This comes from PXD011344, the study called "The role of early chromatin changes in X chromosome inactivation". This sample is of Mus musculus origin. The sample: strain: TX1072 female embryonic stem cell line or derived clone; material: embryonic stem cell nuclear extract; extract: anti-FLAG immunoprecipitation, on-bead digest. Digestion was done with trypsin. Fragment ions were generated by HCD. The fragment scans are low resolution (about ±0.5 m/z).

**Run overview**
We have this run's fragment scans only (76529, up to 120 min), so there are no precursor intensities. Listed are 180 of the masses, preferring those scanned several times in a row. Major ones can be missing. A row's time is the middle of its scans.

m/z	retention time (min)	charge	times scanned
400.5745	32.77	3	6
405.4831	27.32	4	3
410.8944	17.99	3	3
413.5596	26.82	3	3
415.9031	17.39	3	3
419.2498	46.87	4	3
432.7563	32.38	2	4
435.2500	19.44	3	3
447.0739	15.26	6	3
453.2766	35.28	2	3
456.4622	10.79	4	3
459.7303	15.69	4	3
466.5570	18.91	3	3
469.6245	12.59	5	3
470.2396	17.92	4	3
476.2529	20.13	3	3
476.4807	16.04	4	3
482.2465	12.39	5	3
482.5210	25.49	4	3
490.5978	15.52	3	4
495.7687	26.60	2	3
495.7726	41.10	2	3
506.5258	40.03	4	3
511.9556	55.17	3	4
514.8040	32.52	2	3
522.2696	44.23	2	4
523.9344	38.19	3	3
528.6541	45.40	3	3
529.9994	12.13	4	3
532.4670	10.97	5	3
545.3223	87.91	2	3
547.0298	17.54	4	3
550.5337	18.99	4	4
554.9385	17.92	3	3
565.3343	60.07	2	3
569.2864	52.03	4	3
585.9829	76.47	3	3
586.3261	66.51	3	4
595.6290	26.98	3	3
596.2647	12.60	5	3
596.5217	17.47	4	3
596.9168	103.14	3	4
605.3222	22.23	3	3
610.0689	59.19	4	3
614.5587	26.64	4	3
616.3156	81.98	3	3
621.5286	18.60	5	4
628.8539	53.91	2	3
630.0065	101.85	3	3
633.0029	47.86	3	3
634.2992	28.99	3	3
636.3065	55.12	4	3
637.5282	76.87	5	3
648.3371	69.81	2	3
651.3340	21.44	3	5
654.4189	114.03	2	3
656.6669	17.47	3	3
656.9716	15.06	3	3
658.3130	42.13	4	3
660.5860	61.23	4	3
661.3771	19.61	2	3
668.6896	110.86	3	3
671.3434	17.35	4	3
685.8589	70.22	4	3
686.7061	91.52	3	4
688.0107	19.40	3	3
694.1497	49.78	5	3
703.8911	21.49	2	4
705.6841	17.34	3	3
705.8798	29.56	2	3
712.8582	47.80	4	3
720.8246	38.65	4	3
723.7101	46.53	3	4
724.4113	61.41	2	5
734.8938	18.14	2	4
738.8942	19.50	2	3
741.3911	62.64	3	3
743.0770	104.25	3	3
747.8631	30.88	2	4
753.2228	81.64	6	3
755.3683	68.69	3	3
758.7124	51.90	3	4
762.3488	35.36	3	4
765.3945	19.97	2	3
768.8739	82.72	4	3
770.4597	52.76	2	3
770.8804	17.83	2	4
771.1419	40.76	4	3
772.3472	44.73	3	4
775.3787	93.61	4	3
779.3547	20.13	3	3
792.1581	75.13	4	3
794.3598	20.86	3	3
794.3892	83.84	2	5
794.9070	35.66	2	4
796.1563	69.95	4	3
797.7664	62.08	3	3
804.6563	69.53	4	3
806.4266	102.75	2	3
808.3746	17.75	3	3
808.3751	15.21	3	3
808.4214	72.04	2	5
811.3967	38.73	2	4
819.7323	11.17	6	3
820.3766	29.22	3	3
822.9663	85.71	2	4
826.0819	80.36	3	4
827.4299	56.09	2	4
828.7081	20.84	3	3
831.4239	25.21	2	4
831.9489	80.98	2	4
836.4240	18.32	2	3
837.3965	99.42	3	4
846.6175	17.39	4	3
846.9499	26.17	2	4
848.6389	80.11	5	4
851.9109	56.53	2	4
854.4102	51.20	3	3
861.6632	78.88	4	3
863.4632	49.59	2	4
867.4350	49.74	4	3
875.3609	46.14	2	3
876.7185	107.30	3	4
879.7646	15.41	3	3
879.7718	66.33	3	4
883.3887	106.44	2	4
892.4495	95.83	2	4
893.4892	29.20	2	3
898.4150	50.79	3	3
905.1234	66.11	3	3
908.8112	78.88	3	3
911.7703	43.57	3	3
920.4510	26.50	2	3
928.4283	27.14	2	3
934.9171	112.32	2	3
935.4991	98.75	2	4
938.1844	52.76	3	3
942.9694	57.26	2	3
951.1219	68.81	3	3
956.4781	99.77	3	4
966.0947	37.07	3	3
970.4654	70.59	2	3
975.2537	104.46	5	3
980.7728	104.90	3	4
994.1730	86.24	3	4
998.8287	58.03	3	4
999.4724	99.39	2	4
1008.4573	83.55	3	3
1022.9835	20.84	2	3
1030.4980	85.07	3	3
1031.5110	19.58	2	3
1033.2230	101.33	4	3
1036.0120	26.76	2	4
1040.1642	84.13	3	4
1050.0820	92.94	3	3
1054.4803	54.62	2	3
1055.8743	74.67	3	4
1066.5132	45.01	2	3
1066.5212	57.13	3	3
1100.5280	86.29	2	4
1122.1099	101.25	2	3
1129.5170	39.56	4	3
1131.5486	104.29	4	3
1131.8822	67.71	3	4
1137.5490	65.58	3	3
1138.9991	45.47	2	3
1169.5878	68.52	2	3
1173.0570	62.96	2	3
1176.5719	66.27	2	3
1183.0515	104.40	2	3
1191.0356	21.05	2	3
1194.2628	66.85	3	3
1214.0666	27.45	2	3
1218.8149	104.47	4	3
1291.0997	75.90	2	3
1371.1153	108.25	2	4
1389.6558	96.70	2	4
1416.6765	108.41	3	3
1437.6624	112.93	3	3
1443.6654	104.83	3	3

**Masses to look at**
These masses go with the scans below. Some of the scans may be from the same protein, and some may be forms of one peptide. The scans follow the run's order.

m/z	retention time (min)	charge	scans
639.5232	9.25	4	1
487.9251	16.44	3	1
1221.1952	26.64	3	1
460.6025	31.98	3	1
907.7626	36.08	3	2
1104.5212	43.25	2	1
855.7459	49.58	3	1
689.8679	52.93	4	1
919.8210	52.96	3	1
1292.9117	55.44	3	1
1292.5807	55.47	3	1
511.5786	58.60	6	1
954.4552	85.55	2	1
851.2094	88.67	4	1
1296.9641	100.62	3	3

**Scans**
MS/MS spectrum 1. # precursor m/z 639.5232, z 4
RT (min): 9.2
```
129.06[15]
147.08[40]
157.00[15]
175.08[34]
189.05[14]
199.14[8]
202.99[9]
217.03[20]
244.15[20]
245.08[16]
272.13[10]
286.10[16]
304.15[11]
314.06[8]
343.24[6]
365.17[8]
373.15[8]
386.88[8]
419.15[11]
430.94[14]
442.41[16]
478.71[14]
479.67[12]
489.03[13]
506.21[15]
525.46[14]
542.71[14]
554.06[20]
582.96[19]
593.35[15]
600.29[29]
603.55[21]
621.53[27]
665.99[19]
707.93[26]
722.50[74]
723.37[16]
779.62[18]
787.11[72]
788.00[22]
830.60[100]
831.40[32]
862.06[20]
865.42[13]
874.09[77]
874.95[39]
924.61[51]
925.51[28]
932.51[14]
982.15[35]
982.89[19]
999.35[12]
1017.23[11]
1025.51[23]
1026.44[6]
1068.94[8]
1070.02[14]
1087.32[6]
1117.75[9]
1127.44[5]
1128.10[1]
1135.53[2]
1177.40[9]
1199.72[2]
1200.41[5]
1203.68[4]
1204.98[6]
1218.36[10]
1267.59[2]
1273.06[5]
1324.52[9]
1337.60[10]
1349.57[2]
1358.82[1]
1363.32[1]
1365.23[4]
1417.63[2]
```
Suggested sequence: SSEDSSDTSSEDEEDAKRPQMPK
Conf.: confident, 99%
Protein: Treacle protein (Tcof1, O08784)
Peak identities: 129.06 [y1-H2O], 147.08 [y1], 157.00 [b2-H2O], 175.08 [b2], 244.15 [y2], 286.10 [b3-H2O], 304.15 [b3], 419.15 [b4], 506.21 [b5], 554.06 [y14^3+], 582.96 [y15^3+], 600.29 [y5], 722.50 [y12^2+], 787.11 [y13^2+], 830.60 [y14^2+], 874.09 [y15^2+], 924.61 [y16^2+], 982.15 [y17^2+], 1025.51 [y18^2+], 1068.94 [y19^2+], 1204.98 [b22^2+]

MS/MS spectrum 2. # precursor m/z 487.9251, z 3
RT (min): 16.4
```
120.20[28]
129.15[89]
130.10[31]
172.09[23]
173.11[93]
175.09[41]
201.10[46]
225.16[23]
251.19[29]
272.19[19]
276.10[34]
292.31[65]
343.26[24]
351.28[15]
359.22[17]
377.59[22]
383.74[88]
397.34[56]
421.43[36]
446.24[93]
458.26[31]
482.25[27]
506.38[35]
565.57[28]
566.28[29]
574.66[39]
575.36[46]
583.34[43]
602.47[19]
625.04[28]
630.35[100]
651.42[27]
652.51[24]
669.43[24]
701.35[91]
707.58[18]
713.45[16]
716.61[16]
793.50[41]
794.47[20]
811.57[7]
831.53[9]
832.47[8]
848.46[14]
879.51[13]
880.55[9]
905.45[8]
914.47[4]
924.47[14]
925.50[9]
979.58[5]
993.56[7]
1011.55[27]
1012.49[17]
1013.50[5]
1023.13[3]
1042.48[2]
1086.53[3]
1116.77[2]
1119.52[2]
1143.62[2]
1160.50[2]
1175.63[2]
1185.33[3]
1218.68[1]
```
Suggested sequence: SLLHSMPLHSSPR
Conf.: confident, 99%
Protein: CLIP-associating protein 2 (Clasp2, Q8BRT1)
Peak identities: 173.11 [a2], 175.09 [y1], 201.10 [b2], 272.19 [y2], 292.31 [y5^2+], 359.22 [y3], 383.74 [b7^2+], 397.34 [y7^2+], 421.43 [y11^3+], 446.24 [y4], 482.25 [parent-H2O^3+], 506.38 [y9^2+], 574.66 [y10^2+], 583.34 [y5], 669.43 [b6], 793.50 [y7], 794.47 [y7 M+1], 879.51 [b8], 924.47 [y8], 925.50 [y8 M+1], 993.56 [y9-H2O], 1011.55 [y9], 1012.49 [y9 M+1]

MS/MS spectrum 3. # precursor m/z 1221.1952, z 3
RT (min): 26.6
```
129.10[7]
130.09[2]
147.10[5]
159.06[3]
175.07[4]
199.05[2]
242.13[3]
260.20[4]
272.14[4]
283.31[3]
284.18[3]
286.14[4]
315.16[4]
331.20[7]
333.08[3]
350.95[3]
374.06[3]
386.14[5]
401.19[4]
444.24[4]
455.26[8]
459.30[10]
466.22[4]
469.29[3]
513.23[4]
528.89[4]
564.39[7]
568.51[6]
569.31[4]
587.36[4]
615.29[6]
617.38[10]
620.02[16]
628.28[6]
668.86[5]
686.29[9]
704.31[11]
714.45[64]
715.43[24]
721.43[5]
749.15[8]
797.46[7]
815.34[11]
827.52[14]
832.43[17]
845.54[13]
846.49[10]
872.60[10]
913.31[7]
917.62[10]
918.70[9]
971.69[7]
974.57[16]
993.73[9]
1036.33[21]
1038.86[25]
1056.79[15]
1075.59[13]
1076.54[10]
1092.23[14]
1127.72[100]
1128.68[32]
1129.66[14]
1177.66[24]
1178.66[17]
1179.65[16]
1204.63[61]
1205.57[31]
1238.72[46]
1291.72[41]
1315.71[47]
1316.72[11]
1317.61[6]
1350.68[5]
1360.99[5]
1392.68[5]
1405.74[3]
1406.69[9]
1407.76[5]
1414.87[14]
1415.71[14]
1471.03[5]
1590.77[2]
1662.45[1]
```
Suggested sequence: TGSSATQAQPGKTEDSDSSSEESDSDTEMPSAQAIK with an M+2 precursor
Conf.: fairly confident, 90%
Protein: Treacle protein (Tcof1, O08784)
Peak identities: 129.10 [y1-H2O], 147.10 [y1], 159.06 [b2], 242.13 [y2-H2O], 260.20 [y2], 315.16 [b4-H2O], 331.20 [y3], 333.08 [b4], 386.14 [b5-H2O], 459.30 [y4], 615.29 [b7-H2O], 617.38 [y6], 686.29 [b8-H2O], 704.31 [b8], 714.45 [y7], 715.43 [y7 M+1], 815.34 [b9-NH3], 827.52 [y8-H2O], 832.43 [b9], 845.54 [y8], 974.57 [y9], 1075.59 [y10], 1076.54 [y10 M+1], 1092.23 [y21-H2O^2+], 1392.68 [y13], 1405.74 [y27-H2O^2+], 1414.87 [y27^2+], 1590.77 [y15-H2O]

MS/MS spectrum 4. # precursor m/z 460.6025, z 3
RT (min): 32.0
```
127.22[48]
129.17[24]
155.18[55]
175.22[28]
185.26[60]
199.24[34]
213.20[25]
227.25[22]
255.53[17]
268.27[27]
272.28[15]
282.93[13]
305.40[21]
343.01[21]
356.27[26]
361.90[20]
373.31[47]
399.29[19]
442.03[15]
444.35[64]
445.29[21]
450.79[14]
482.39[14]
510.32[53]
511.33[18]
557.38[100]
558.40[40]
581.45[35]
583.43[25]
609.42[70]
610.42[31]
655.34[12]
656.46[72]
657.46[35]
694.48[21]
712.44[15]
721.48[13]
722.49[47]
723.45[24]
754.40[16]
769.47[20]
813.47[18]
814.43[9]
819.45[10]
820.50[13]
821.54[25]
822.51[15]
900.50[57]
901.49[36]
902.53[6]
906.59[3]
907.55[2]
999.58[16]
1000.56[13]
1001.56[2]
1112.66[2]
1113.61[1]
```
Suggested sequence: GPLLVSTESHLVK
Conf.: fairly confident, 95%
Protein: Ribosomal RNA-processing protein 7 homolog A (Rrp7a, Q9D1C9)
Peak identities: 127.22 [a2], 129.17 [y1-H2O], 155.18 [b2], 268.27 [b3], 272.28 [y7^3+], 399.29 [b8^2+], 442.03 [y8-H2O^2+ or y12^3+], 450.79 [y8^2+], 583.43 [y5], 712.44 [y6], 813.47 [y7], 814.43 [y7 M+1], 900.50 [y8], 901.49 [y8 M+1], 999.58 [y9], 1000.56 [y9 M+1], 1112.66 [y10], 1113.61 [y10 M+1]

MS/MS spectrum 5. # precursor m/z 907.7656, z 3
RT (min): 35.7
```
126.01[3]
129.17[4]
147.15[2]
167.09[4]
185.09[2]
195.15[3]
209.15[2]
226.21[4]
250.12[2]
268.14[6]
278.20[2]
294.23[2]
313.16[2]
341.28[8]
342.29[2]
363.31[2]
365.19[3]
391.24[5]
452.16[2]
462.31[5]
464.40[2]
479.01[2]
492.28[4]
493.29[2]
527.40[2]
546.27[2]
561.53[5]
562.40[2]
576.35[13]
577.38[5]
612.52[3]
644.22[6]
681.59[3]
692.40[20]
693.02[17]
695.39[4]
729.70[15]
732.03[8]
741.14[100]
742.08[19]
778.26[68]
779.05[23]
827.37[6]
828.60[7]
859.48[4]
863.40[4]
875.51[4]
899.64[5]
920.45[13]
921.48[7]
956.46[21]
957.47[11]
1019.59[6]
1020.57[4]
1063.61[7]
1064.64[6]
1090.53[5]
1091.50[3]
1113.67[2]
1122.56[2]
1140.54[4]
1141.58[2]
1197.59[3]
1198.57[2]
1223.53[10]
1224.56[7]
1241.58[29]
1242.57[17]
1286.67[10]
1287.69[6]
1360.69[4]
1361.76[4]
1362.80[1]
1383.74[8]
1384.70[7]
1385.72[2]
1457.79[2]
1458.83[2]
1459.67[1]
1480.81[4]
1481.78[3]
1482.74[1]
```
Suggested sequence: AGGPKPCSEEPSTPPPVAVGTGEPGGSMK
Conf.: confident, 99%
Protein: Smoothelin (Smtn, Q921U8)
Peak identities: 147.15 [y1], 278.20 [y2], 365.19 [y3], 462.31 [y5-NH3], 576.35 [y6], 577.38 [y6 M+1], 692.40 [y15^2+], 732.03 [y16-H2O^2+], 741.14 [y16^2+], 827.37 [b9], 863.40 [y9], 920.45 [y10], 921.48 [y10 M+1], 956.46 [b10], 957.47 [b10 M+1], 1019.59 [y11], 1020.57 [y11 M+1], 1090.53 [y12], 1091.50 [y12 M+1], 1140.54 [b12], 1141.58 [b12 M+1], 1223.53 [b13-H2O], 1241.58 [b13], 1242.57 [b13 M+1], 1286.67 [y14], 1287.69 [y14 M+1], 1383.74 [y15], 1384.70 [y15 M+1], 1480.81 [y16], 1481.78 [y16 M+1]

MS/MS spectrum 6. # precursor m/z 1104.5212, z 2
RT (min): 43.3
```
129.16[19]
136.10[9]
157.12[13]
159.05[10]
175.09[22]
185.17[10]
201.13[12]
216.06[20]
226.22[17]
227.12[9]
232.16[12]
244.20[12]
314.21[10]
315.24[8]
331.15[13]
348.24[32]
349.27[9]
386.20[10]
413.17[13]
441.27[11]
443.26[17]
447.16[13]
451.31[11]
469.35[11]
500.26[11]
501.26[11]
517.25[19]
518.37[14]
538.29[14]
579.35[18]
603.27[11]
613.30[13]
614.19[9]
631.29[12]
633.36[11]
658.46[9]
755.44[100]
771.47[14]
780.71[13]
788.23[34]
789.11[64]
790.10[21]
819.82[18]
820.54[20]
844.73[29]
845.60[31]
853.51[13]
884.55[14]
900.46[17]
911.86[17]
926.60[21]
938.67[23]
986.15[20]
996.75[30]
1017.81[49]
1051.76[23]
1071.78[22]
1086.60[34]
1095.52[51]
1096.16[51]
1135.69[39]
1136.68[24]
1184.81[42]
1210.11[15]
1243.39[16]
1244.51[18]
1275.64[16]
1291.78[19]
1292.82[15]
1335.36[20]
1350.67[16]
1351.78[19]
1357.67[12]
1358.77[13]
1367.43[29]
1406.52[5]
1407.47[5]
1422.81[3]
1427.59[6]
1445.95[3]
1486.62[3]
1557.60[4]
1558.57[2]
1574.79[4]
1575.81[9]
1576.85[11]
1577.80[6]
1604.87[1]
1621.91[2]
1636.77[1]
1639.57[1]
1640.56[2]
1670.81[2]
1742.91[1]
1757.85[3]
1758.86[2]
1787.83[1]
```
Suggested sequence: ELAHSLAELQSCPQEEGPGGR
Conf.: confident, 98%
Protein: Smoothelin (Smtn, Q921U8)
Peak identities: 157.12 [y1-H2O], 175.09 [y1], 232.16 [y2], 314.21 [b3], 386.20 [y4], 443.26 [y5], 451.31 [b4], 538.29 [b5], 633.36 [b6-H2O], 926.60 [y9], 1017.81 [b20^2+], 1095.52 [parent-H2O^2+], 1244.51 [y12], 1357.67 [y13], 1486.62 [y14], 1557.60 [y15], 1558.57 [y15 M+1], 1636.77 [b15], 1670.81 [y16], 1757.85 [y17], 1758.86 [y17 M+1]

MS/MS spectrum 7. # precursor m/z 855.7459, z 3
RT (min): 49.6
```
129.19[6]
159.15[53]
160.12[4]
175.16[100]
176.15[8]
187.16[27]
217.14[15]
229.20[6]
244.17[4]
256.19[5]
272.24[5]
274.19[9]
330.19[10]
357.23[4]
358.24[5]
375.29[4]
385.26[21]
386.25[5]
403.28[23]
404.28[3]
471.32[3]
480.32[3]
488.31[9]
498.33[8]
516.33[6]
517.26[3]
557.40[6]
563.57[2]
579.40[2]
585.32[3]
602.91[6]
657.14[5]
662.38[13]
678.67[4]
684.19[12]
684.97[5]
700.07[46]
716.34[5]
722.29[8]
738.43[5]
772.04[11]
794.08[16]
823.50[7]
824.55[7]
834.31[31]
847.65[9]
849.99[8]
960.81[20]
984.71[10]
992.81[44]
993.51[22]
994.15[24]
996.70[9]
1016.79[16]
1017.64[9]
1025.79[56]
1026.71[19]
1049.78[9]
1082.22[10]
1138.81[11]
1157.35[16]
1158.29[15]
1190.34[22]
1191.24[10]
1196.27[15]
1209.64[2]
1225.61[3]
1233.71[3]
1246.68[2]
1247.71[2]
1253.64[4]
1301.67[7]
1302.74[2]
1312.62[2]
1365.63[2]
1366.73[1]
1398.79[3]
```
Suggested sequence: SVSELPIM[Oxidation]HQDWLNGKEFKC[Dioxidation]R
Conf.: fairly confident, 85%
Protein: Ig gamma-1 chain C region, membrane-bound form (Ighg1, P01869)
Peak identities: 159.15 [immonium W], 175.16 [y1], 187.16 [b2], 256.19 [b3-H2O], 274.19 [b3], 375.29 [a4], 385.26 [b4-H2O], 386.25 [b4-H2O M+1], 403.28 [b4], 404.28 [b4 M+1], 488.31 [a5], 498.33 [b5-H2O], 516.33 [b5], 585.32 [y4], 657.14 [y10^2+], 684.19 [y16^3+], 794.08 [y19^3+], 824.55 [y6-H2O], 834.31 [b14^2+], 849.99 [parent-H2O^3+], 1016.79 [y16-H2O^2+], 1025.79 [y16^2+], 1082.22 [y17^2+], 1138.81 [b10], 1190.34 [y19^2+], 1196.27 [b20^2+], 1253.64 [b11], 1312.62 [y10]

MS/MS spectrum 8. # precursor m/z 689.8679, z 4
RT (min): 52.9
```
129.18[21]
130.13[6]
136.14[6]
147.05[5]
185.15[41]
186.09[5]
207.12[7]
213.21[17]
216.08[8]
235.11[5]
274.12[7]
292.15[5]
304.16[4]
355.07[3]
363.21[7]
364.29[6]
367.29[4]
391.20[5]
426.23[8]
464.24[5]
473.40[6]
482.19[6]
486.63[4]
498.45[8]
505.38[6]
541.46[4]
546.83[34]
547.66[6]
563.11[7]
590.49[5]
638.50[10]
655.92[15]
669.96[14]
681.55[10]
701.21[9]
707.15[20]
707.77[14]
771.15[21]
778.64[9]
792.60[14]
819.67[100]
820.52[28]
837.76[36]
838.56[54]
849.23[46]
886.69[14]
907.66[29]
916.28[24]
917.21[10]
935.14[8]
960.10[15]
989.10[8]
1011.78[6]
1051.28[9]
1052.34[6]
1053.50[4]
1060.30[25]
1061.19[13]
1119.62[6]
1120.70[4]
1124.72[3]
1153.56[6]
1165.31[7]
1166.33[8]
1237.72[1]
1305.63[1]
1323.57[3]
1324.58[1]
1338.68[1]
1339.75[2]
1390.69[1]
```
Suggested sequence: VISKPLPGPTEPSDTLDSIRGFSNTK
Conf.: confident, 99%
Protein: Smoothelin (Smtn, Q921U8)
Peak identities: 129.18 [y1-H2O], 147.05 [y1], 185.15 [a2], 213.21 [b2], 505.38 [y9^2+], 546.83 [y15^3+], 563.11 [y10^2+], 638.50 [b6], 655.92 [y18^3+], 669.96 [y12^2+], 701.21 [b14-H2O^2+ or y20-H2O^3+], 707.15 [y20^3+], 771.15 [y14^2+], 792.60 [b8], 819.67 [y15^2+], 849.23 [y24^3+], 886.69 [y25^3+], 1011.78 [y19^2+], 1051.28 [y20-H2O^2+], 1060.30 [y20^2+], 1119.62 [b11], 1120.70 [b11 M+1], 1124.72 [y10], 1165.31 [y22^2+], 1237.72 [y11], 1338.68 [y12]

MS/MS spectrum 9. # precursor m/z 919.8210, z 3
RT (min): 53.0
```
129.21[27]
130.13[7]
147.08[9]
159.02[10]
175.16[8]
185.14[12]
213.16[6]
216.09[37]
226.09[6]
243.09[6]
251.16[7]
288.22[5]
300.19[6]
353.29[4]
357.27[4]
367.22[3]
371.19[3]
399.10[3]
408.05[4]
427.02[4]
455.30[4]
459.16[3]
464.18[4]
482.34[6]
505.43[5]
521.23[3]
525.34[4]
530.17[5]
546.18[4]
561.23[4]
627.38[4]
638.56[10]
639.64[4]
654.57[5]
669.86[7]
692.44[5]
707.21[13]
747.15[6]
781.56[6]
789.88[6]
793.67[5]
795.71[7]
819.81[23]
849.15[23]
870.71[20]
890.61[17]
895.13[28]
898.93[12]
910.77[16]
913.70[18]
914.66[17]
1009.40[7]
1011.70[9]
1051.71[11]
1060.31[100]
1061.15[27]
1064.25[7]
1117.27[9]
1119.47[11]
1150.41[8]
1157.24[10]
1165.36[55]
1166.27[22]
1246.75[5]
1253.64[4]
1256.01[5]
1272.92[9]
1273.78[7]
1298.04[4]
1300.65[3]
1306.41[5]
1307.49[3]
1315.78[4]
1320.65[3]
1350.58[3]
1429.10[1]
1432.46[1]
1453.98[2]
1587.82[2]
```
Suggested sequence: VISKPLPGPTEPSDTLDSIRGFSNTK with an M+1 precursor
Conf.: fairly confident, 90%
Protein: Smoothelin (Smtn, Q921U8)
Peak identities: 129.21 [y1-H2O], 147.08 [y1], 185.14 [a2], 213.16 [b2], 300.19 [b3], 505.43 [y9^2+], 525.34 [b5], 638.56 [b6], 639.64 [b6 M+1], 669.86 [y12^2+], 707.21 [y20^3+], 819.81 [y15^2+ or y23^3+], 849.15 [y24^3+], 870.71 [b25^3+], 913.70 [parent-H2O^3+], 1009.40 [y9], 1011.70 [y19^2+], 1060.31 [y20^2+], 1119.47 [b11], 1165.36 [y22^2+], 1272.92 [y24^2+]

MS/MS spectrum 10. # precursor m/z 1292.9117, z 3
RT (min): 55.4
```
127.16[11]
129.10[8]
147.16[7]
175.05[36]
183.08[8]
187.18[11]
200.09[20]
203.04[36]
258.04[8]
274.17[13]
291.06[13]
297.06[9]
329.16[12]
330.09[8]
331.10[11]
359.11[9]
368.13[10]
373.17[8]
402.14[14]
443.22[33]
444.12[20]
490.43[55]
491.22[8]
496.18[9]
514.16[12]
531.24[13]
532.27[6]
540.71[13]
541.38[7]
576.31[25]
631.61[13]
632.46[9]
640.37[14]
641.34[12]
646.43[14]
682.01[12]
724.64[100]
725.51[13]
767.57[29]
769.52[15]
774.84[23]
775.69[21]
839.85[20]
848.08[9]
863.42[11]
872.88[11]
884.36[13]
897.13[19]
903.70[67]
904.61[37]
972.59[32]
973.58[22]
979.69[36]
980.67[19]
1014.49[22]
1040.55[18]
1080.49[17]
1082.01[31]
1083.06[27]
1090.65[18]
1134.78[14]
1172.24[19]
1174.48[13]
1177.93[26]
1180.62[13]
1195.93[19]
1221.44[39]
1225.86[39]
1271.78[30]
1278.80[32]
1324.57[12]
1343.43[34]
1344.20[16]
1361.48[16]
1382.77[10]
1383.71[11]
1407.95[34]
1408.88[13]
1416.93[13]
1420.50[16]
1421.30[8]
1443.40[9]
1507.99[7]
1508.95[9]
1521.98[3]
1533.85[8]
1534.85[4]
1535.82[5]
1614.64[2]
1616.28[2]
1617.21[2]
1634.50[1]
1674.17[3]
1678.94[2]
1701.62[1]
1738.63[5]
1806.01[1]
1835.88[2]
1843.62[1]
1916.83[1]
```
Suggested sequence: AMAQEDSESLEEDSSSEEEDETPAQ[Deamidated]ATPLGRLPQAK
Conf.: tentative, 55%
Other candidates: AMAQEDSESLEEDSSSEEEDETPAQATPLGRLPQAK with an M+1 precursor (doubtful, 15%)
A deamidated peptide is hard to tell from a heavier isotope of the unmodified one.
Protein: Treacle protein (Tcof1, O08784), if the peptide is right
Peak identities, assuming the first: 129.10 [y1-H2O], 147.16 [y1], 175.05 [a2], 200.09 [y2-H2O], 203.04 [b2], 274.17 [b3], 329.16 [y3-NH3], 402.14 [b4], 443.22 [y4], 490.43 [y9^2+], 514.16 [b5-NH3], 531.24 [b5], 540.71 [y10^2+], 576.31 [y11^2+], 769.52 [y7], 979.69 [y9], 980.67 [y9 M+1], 1080.49 [y10], 1082.01 [y20-H2O^2+], 1134.78 [y21^2+], 1174.48 [b11-NH3], 1177.93 [y22^2+], 1221.44 [y23^2+], 1225.86 [y34^3+], 1278.80 [y24^2+], 1343.43 [y25^2+], 1407.95 [y26^2+], 1507.99 [y28^2+], 1674.17 [y31^2+], 1678.94 [y16], 1738.63 [y32^2+]

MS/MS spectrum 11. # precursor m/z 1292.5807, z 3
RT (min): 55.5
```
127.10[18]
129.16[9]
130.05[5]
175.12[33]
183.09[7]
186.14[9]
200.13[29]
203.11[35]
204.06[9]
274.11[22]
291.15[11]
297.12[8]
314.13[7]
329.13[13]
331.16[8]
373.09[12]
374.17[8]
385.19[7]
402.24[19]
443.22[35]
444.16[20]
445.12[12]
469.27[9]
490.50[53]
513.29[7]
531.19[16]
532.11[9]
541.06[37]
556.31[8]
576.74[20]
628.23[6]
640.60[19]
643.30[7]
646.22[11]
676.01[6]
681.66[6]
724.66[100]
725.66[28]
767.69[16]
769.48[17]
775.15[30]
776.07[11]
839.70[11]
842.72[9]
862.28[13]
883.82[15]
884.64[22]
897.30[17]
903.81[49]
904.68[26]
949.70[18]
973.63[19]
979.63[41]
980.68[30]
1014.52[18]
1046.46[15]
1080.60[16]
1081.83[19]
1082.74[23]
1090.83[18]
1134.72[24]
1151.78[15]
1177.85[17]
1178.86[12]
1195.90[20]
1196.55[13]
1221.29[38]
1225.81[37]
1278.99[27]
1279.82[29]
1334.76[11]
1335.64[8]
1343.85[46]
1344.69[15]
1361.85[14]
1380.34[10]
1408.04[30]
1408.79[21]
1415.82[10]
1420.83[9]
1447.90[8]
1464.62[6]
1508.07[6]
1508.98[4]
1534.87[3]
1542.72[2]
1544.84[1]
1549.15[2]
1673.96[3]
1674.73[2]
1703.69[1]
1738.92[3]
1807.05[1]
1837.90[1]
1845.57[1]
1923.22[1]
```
Suggested sequence: AMAQEDSESLEEDSSSEEEDETPAQATPLGRLPQAK
Conf.: confident, 99%
Protein: Treacle protein (Tcof1, O08784)
Peak identities: 129.16 [y1-H2O], 175.12 [a2], 200.13 [y2-H2O], 203.11 [b2], 274.11 [b3], 329.13 [y3-NH3], 402.24 [b4], 443.22 [y4], 490.50 [y9^2+], 513.29 [b5-H2O], 531.19 [b5], 541.06 [y10^2+], 556.31 [y5], 628.23 [b6-H2O], 640.60 [y12^2+], 646.22 [b6], 676.01 [y13^2+], 724.66 [y14^2+], 769.48 [y7], 775.15 [y15^2+], 839.70 [y16^2+], 862.28 [b8], 897.30 [y17^2+], 979.63 [y9], 980.68 [y9 M+1], 1080.60 [y10], 1090.83 [y20^2+ or b20-H2O^2+], 1151.78 [y11], 1177.85 [y22^2+], 1221.29 [y23^2+], 1278.99 [y24^2+], 1279.82 [y12], 1408.04 [y26^2+], 1447.90 [y14], 1464.62 [y27^2+], 1508.07 [y28^2+]

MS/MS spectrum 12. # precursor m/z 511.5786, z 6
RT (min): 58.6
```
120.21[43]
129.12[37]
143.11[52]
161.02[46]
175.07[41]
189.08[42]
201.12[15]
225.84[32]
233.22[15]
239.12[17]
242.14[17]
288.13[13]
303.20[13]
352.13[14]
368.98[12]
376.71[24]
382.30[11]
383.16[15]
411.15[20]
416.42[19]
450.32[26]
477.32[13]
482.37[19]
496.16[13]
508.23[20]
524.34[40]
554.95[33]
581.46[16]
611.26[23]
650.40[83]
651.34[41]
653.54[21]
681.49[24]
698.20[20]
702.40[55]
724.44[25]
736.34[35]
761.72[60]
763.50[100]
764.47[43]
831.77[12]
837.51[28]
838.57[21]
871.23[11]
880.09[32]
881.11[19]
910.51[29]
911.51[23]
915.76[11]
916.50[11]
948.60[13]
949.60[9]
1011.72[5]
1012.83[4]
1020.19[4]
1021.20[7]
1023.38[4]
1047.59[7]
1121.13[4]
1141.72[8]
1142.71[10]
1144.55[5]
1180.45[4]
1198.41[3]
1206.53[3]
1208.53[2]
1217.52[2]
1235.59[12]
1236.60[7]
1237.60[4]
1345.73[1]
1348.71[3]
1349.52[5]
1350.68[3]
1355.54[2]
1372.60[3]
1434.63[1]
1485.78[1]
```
Suggested sequence: STAGDTHLGGEDFDNRMVNHFIAEFKR
Conf.: confident, 99%
Protein: Heat shock cognate 71 kDa protein (Hspa8, P63017)
Peak identities: 120.21 [immonium F], 161.02 [a2], 175.07 [y1], 189.08 [b2], 225.84 [y3^2+], 242.14 [b3-H2O], 303.20 [y2], 382.30 [y6^2+], 450.32 [y3], 524.34 [y8^2+], 554.95 [y13^3+], 581.46 [y9^2+], 650.40 [y5], 651.34 [y5 M+1], 702.40 [b14^2+], 761.72 [y19^3+], 763.50 [y6], 764.47 [y6 M+1], 831.77 [y13^2+], 837.51 [b16^2+], 880.09 [y14-H2O^2+], 910.51 [y7], 1020.19 [y16^2+], 1047.59 [y8], 1141.72 [y19^2+], 1142.71 [b21-H2O^2+], 1144.55 [y9-NH3], 1198.41 [y20^2+], 1372.60 [b25-H2O^2+]

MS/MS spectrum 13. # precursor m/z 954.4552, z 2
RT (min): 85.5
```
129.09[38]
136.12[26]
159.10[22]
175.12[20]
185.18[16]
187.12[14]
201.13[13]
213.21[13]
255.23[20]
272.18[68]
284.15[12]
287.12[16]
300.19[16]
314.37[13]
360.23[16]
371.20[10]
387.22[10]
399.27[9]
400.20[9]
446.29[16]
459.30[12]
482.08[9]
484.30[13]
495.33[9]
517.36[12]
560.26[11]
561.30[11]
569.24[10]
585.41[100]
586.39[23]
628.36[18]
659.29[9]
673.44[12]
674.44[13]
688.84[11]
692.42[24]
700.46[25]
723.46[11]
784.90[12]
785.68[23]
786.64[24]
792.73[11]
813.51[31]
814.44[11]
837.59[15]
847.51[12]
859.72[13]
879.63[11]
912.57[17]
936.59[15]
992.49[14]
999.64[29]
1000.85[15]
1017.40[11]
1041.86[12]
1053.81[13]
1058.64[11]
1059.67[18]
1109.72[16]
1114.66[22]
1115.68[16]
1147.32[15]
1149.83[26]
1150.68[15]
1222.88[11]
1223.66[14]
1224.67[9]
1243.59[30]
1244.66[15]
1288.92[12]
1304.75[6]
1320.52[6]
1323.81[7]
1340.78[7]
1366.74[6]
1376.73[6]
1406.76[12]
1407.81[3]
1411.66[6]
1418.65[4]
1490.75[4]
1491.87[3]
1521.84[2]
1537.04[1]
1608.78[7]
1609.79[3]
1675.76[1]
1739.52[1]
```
Suggested sequence: WISDYEDSVLDPEALR
Conf.: confident, 99%
Protein: Ribosomal RNA-processing protein 7 homolog A (Rrp7a, Q9D1C9)
Peak identities: 136.12 [immonium Y], 175.12 [y1], 272.18 [a2], 300.19 [b2], 387.22 [b3], 484.30 [b4-H2O], 585.41 [y5], 586.39 [y5 M+1], 700.46 [y6], 813.51 [y7], 814.44 [y7 M+1], 912.57 [y8], 999.64 [y9], 1114.66 [y10], 1115.68 [y10 M+1], 1243.59 [y11], 1244.66 [y11 M+1], 1323.81 [b11], 1406.76 [y12], 1407.81 [y12 M+1], 1521.84 [y13], 1608.78 [y14], 1609.79 [y14 M+1]

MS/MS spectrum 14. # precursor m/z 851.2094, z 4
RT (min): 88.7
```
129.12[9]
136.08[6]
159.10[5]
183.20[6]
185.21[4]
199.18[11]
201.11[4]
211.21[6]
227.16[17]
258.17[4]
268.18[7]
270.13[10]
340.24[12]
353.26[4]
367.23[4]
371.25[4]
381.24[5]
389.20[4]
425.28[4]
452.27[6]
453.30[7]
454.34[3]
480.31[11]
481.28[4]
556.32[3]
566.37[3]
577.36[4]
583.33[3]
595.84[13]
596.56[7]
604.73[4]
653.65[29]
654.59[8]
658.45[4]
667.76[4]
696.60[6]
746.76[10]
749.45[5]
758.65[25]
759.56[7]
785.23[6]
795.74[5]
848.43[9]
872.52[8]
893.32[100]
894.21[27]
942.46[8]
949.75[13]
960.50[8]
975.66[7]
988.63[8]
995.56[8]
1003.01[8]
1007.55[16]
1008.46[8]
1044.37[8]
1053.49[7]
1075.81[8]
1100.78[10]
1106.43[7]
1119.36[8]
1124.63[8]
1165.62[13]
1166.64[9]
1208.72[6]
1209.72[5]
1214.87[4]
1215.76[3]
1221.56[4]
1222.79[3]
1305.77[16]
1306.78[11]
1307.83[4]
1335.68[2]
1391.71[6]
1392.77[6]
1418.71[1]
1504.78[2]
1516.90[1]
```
Suggested sequence: GIPLPTGDTSPEPELLPGDPLPPPKEVINGNIK
Conf.: fairly confident, 90%
Protein: Eukaryotic translation initiation factor 3 subunit G (Eif3g, Q9Z1D1)
Peak identities: 129.12 [y1-H2O], 268.18 [b3], 381.24 [b4], 556.32 [y10^2+], 595.84 [y17^3+], 653.65 [y12^2+], 658.45 [y6], 746.76 [y21^3+], 758.65 [y14^2+], 893.32 [y17^2+], 949.75 [y18^2+], 1119.36 [y21^2+], 1165.62 [b12], 1166.64 [b12 M+1], 1208.72 [y11], 1209.72 [y11 M+1], 1305.77 [y12], 1306.78 [y12 M+1], 1391.71 [b14], 1392.77 [b14 M+1], 1418.71 [y13], 1504.78 [b15]

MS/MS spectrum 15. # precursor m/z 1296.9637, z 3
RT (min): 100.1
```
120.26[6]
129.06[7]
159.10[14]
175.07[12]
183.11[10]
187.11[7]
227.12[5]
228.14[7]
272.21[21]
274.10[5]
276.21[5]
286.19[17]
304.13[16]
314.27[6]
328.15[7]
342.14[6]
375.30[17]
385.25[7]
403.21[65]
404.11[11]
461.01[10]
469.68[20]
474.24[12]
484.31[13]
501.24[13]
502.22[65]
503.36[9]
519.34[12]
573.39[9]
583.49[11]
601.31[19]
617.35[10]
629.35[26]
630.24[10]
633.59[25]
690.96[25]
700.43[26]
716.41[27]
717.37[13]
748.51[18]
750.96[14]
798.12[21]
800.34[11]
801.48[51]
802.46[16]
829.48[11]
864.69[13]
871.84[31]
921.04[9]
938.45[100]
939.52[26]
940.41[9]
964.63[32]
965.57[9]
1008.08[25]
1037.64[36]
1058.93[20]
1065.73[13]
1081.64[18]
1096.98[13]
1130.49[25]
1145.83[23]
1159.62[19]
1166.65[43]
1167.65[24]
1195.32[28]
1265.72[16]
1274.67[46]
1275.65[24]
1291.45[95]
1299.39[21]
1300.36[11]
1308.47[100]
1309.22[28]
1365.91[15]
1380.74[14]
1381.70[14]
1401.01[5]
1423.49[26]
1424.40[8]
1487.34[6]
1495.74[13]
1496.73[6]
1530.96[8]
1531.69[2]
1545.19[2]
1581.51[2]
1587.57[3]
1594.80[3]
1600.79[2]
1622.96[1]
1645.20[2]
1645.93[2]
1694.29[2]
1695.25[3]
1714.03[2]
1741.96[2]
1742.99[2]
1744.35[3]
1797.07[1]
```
Suggested sequence: VTCVVVDISKDDPEVQFSWFVDDVEVHTAQTQPR
Conf.: confident, 99%
Protein: Ig gamma-1 chain C region, membrane-bound form (Ighg1, P01869)
Peak identities: 120.26 [immonium F], 159.10 [immonium W], 175.07 [y1], 183.11 [b2-H2O], 272.21 [y2], 276.21 [a3], 286.19 [b3-H2O], 304.13 [b3], 385.25 [b4-H2O], 403.21 [b4], 404.11 [b4 M+1], 484.31 [b5-H2O or y4-NH3], 501.24 [y4], 502.22 [b5], 503.36 [b5 M+1], 519.34 [y9^2+], 573.39 [a6], 601.31 [b6], 629.35 [y5], 630.24 [y5 M+1], 633.59 [y11^2+], 690.96 [y12^2+], 700.43 [y6], 716.41 [b7], 717.37 [b7 M+1], 748.51 [y13^2+], 750.96 [b14^2+], 798.12 [y14^2+], 800.34 [b15^2+], 801.48 [y7], 802.46 [y7 M+1], 829.48 [b8], 864.69 [b16^2+], 938.45 [y8], 939.52 [y8 M+1], 964.63 [y16^2+], 1008.08 [y17^2+], 1037.64 [y9], 1065.73 [b19-H2O^2+], 1081.64 [y18^2+], 1096.98 [y28^3+], 1145.83 [y19^2+], 1159.62 [b11], 1166.65 [y10], 1167.65 [y10 M+1], 1195.32 [y20^2+], 1265.72 [y11], 1274.67 [b12], 1275.65 [b12 M+1], 1299.39 [y22-H2O^2+], 1308.47 [y22^2+], 1365.91 [y23^2+], 1380.74 [y12], 1381.70 [y12 M+1], 1423.49 [y24^2+], 1487.34 [y25^2+], 1495.74 [y13], 1496.73 [y13 M+1], 1530.96 [y26^2+], 1545.19 [b27^2+], 1587.57 [y27^2+], 1594.80 [y14], 1695.25 [b30^2+], 1741.96 [y15], 1742.99 [y15 M+1]

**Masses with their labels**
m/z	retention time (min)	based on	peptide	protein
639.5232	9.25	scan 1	SSEDSSDTSSEDEEDAKRPQMPK	Tcof1
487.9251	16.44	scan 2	SLLHSMPLHSSPR	Clasp2
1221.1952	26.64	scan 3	TGSSATQAQPGKTEDSDSSSEESDSDTEMPSAQAIK with an M+2 precursor	Tcof1
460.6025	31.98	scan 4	GPLLVSTESHLVK	Rrp7a
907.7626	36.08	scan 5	AGGPKPCSEEPSTPPPVAVGTGEPGGSMK	Smtn
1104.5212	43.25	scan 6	ELAHSLAELQSCPQEEGPGGR	Smtn
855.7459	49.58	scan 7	SVSELPIM[Oxidation]HQDWLNGKEFKC[Dioxidation]R	Ighg1
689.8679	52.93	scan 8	VISKPLPGPTEPSDTLDSIRGFSNTK	Smtn
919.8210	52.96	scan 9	VISKPLPGPTEPSDTLDSIRGFSNTK with an M+1 precursor	Smtn
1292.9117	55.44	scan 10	AMAQEDSESLEEDSSSEEEDETPAQ[Deamidated]ATPLGRLPQAK (uncertain)	Tcof1, if the peptide is right
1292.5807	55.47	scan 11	AMAQEDSESLEEDSSSEEEDETPAQATPLGRLPQAK	Tcof1
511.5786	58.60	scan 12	STAGDTHLGGEDFDNRMVNHFIAEFKR	Hspa8
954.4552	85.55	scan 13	WISDYEDSVLDPEALR	Rrp7a
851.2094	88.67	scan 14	GIPLPTGDTSPEPELLPGDPLPPPKEVINGNIK	Eif3g
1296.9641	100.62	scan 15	VTCVVVDISKDDPEVQFSWFVDDVEVHTAQTQPR	Ighg1

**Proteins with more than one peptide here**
- Scans 1, 3 and 11: 3 peptides of Treacle protein (Tcof1, O08784). These scans cover residues 656-691, 807-842 and 989-1011 of its 1320 residues. Scan 10 may belong here too.
- Scans 4 and 13: 2 peptides of Ribosomal RNA-processing protein 7 homolog A (Rrp7a, Q9D1C9). These scans cover residues 137-149 and 155-170 of its 280 residues.
- Scans 5, 6, 8 and 9: 3 peptides of Smoothelin (Smtn, Q921U8). These scans cover residues 261-286, 397-417 and 428-456 of its 923 residues.
- Scans 7 and 15: 2 peptides of Ig gamma-1 chain C region, membrane-bound form (Ighg1, P01869). These scans cover residues 136-169 and 179-199 of its 393 residues.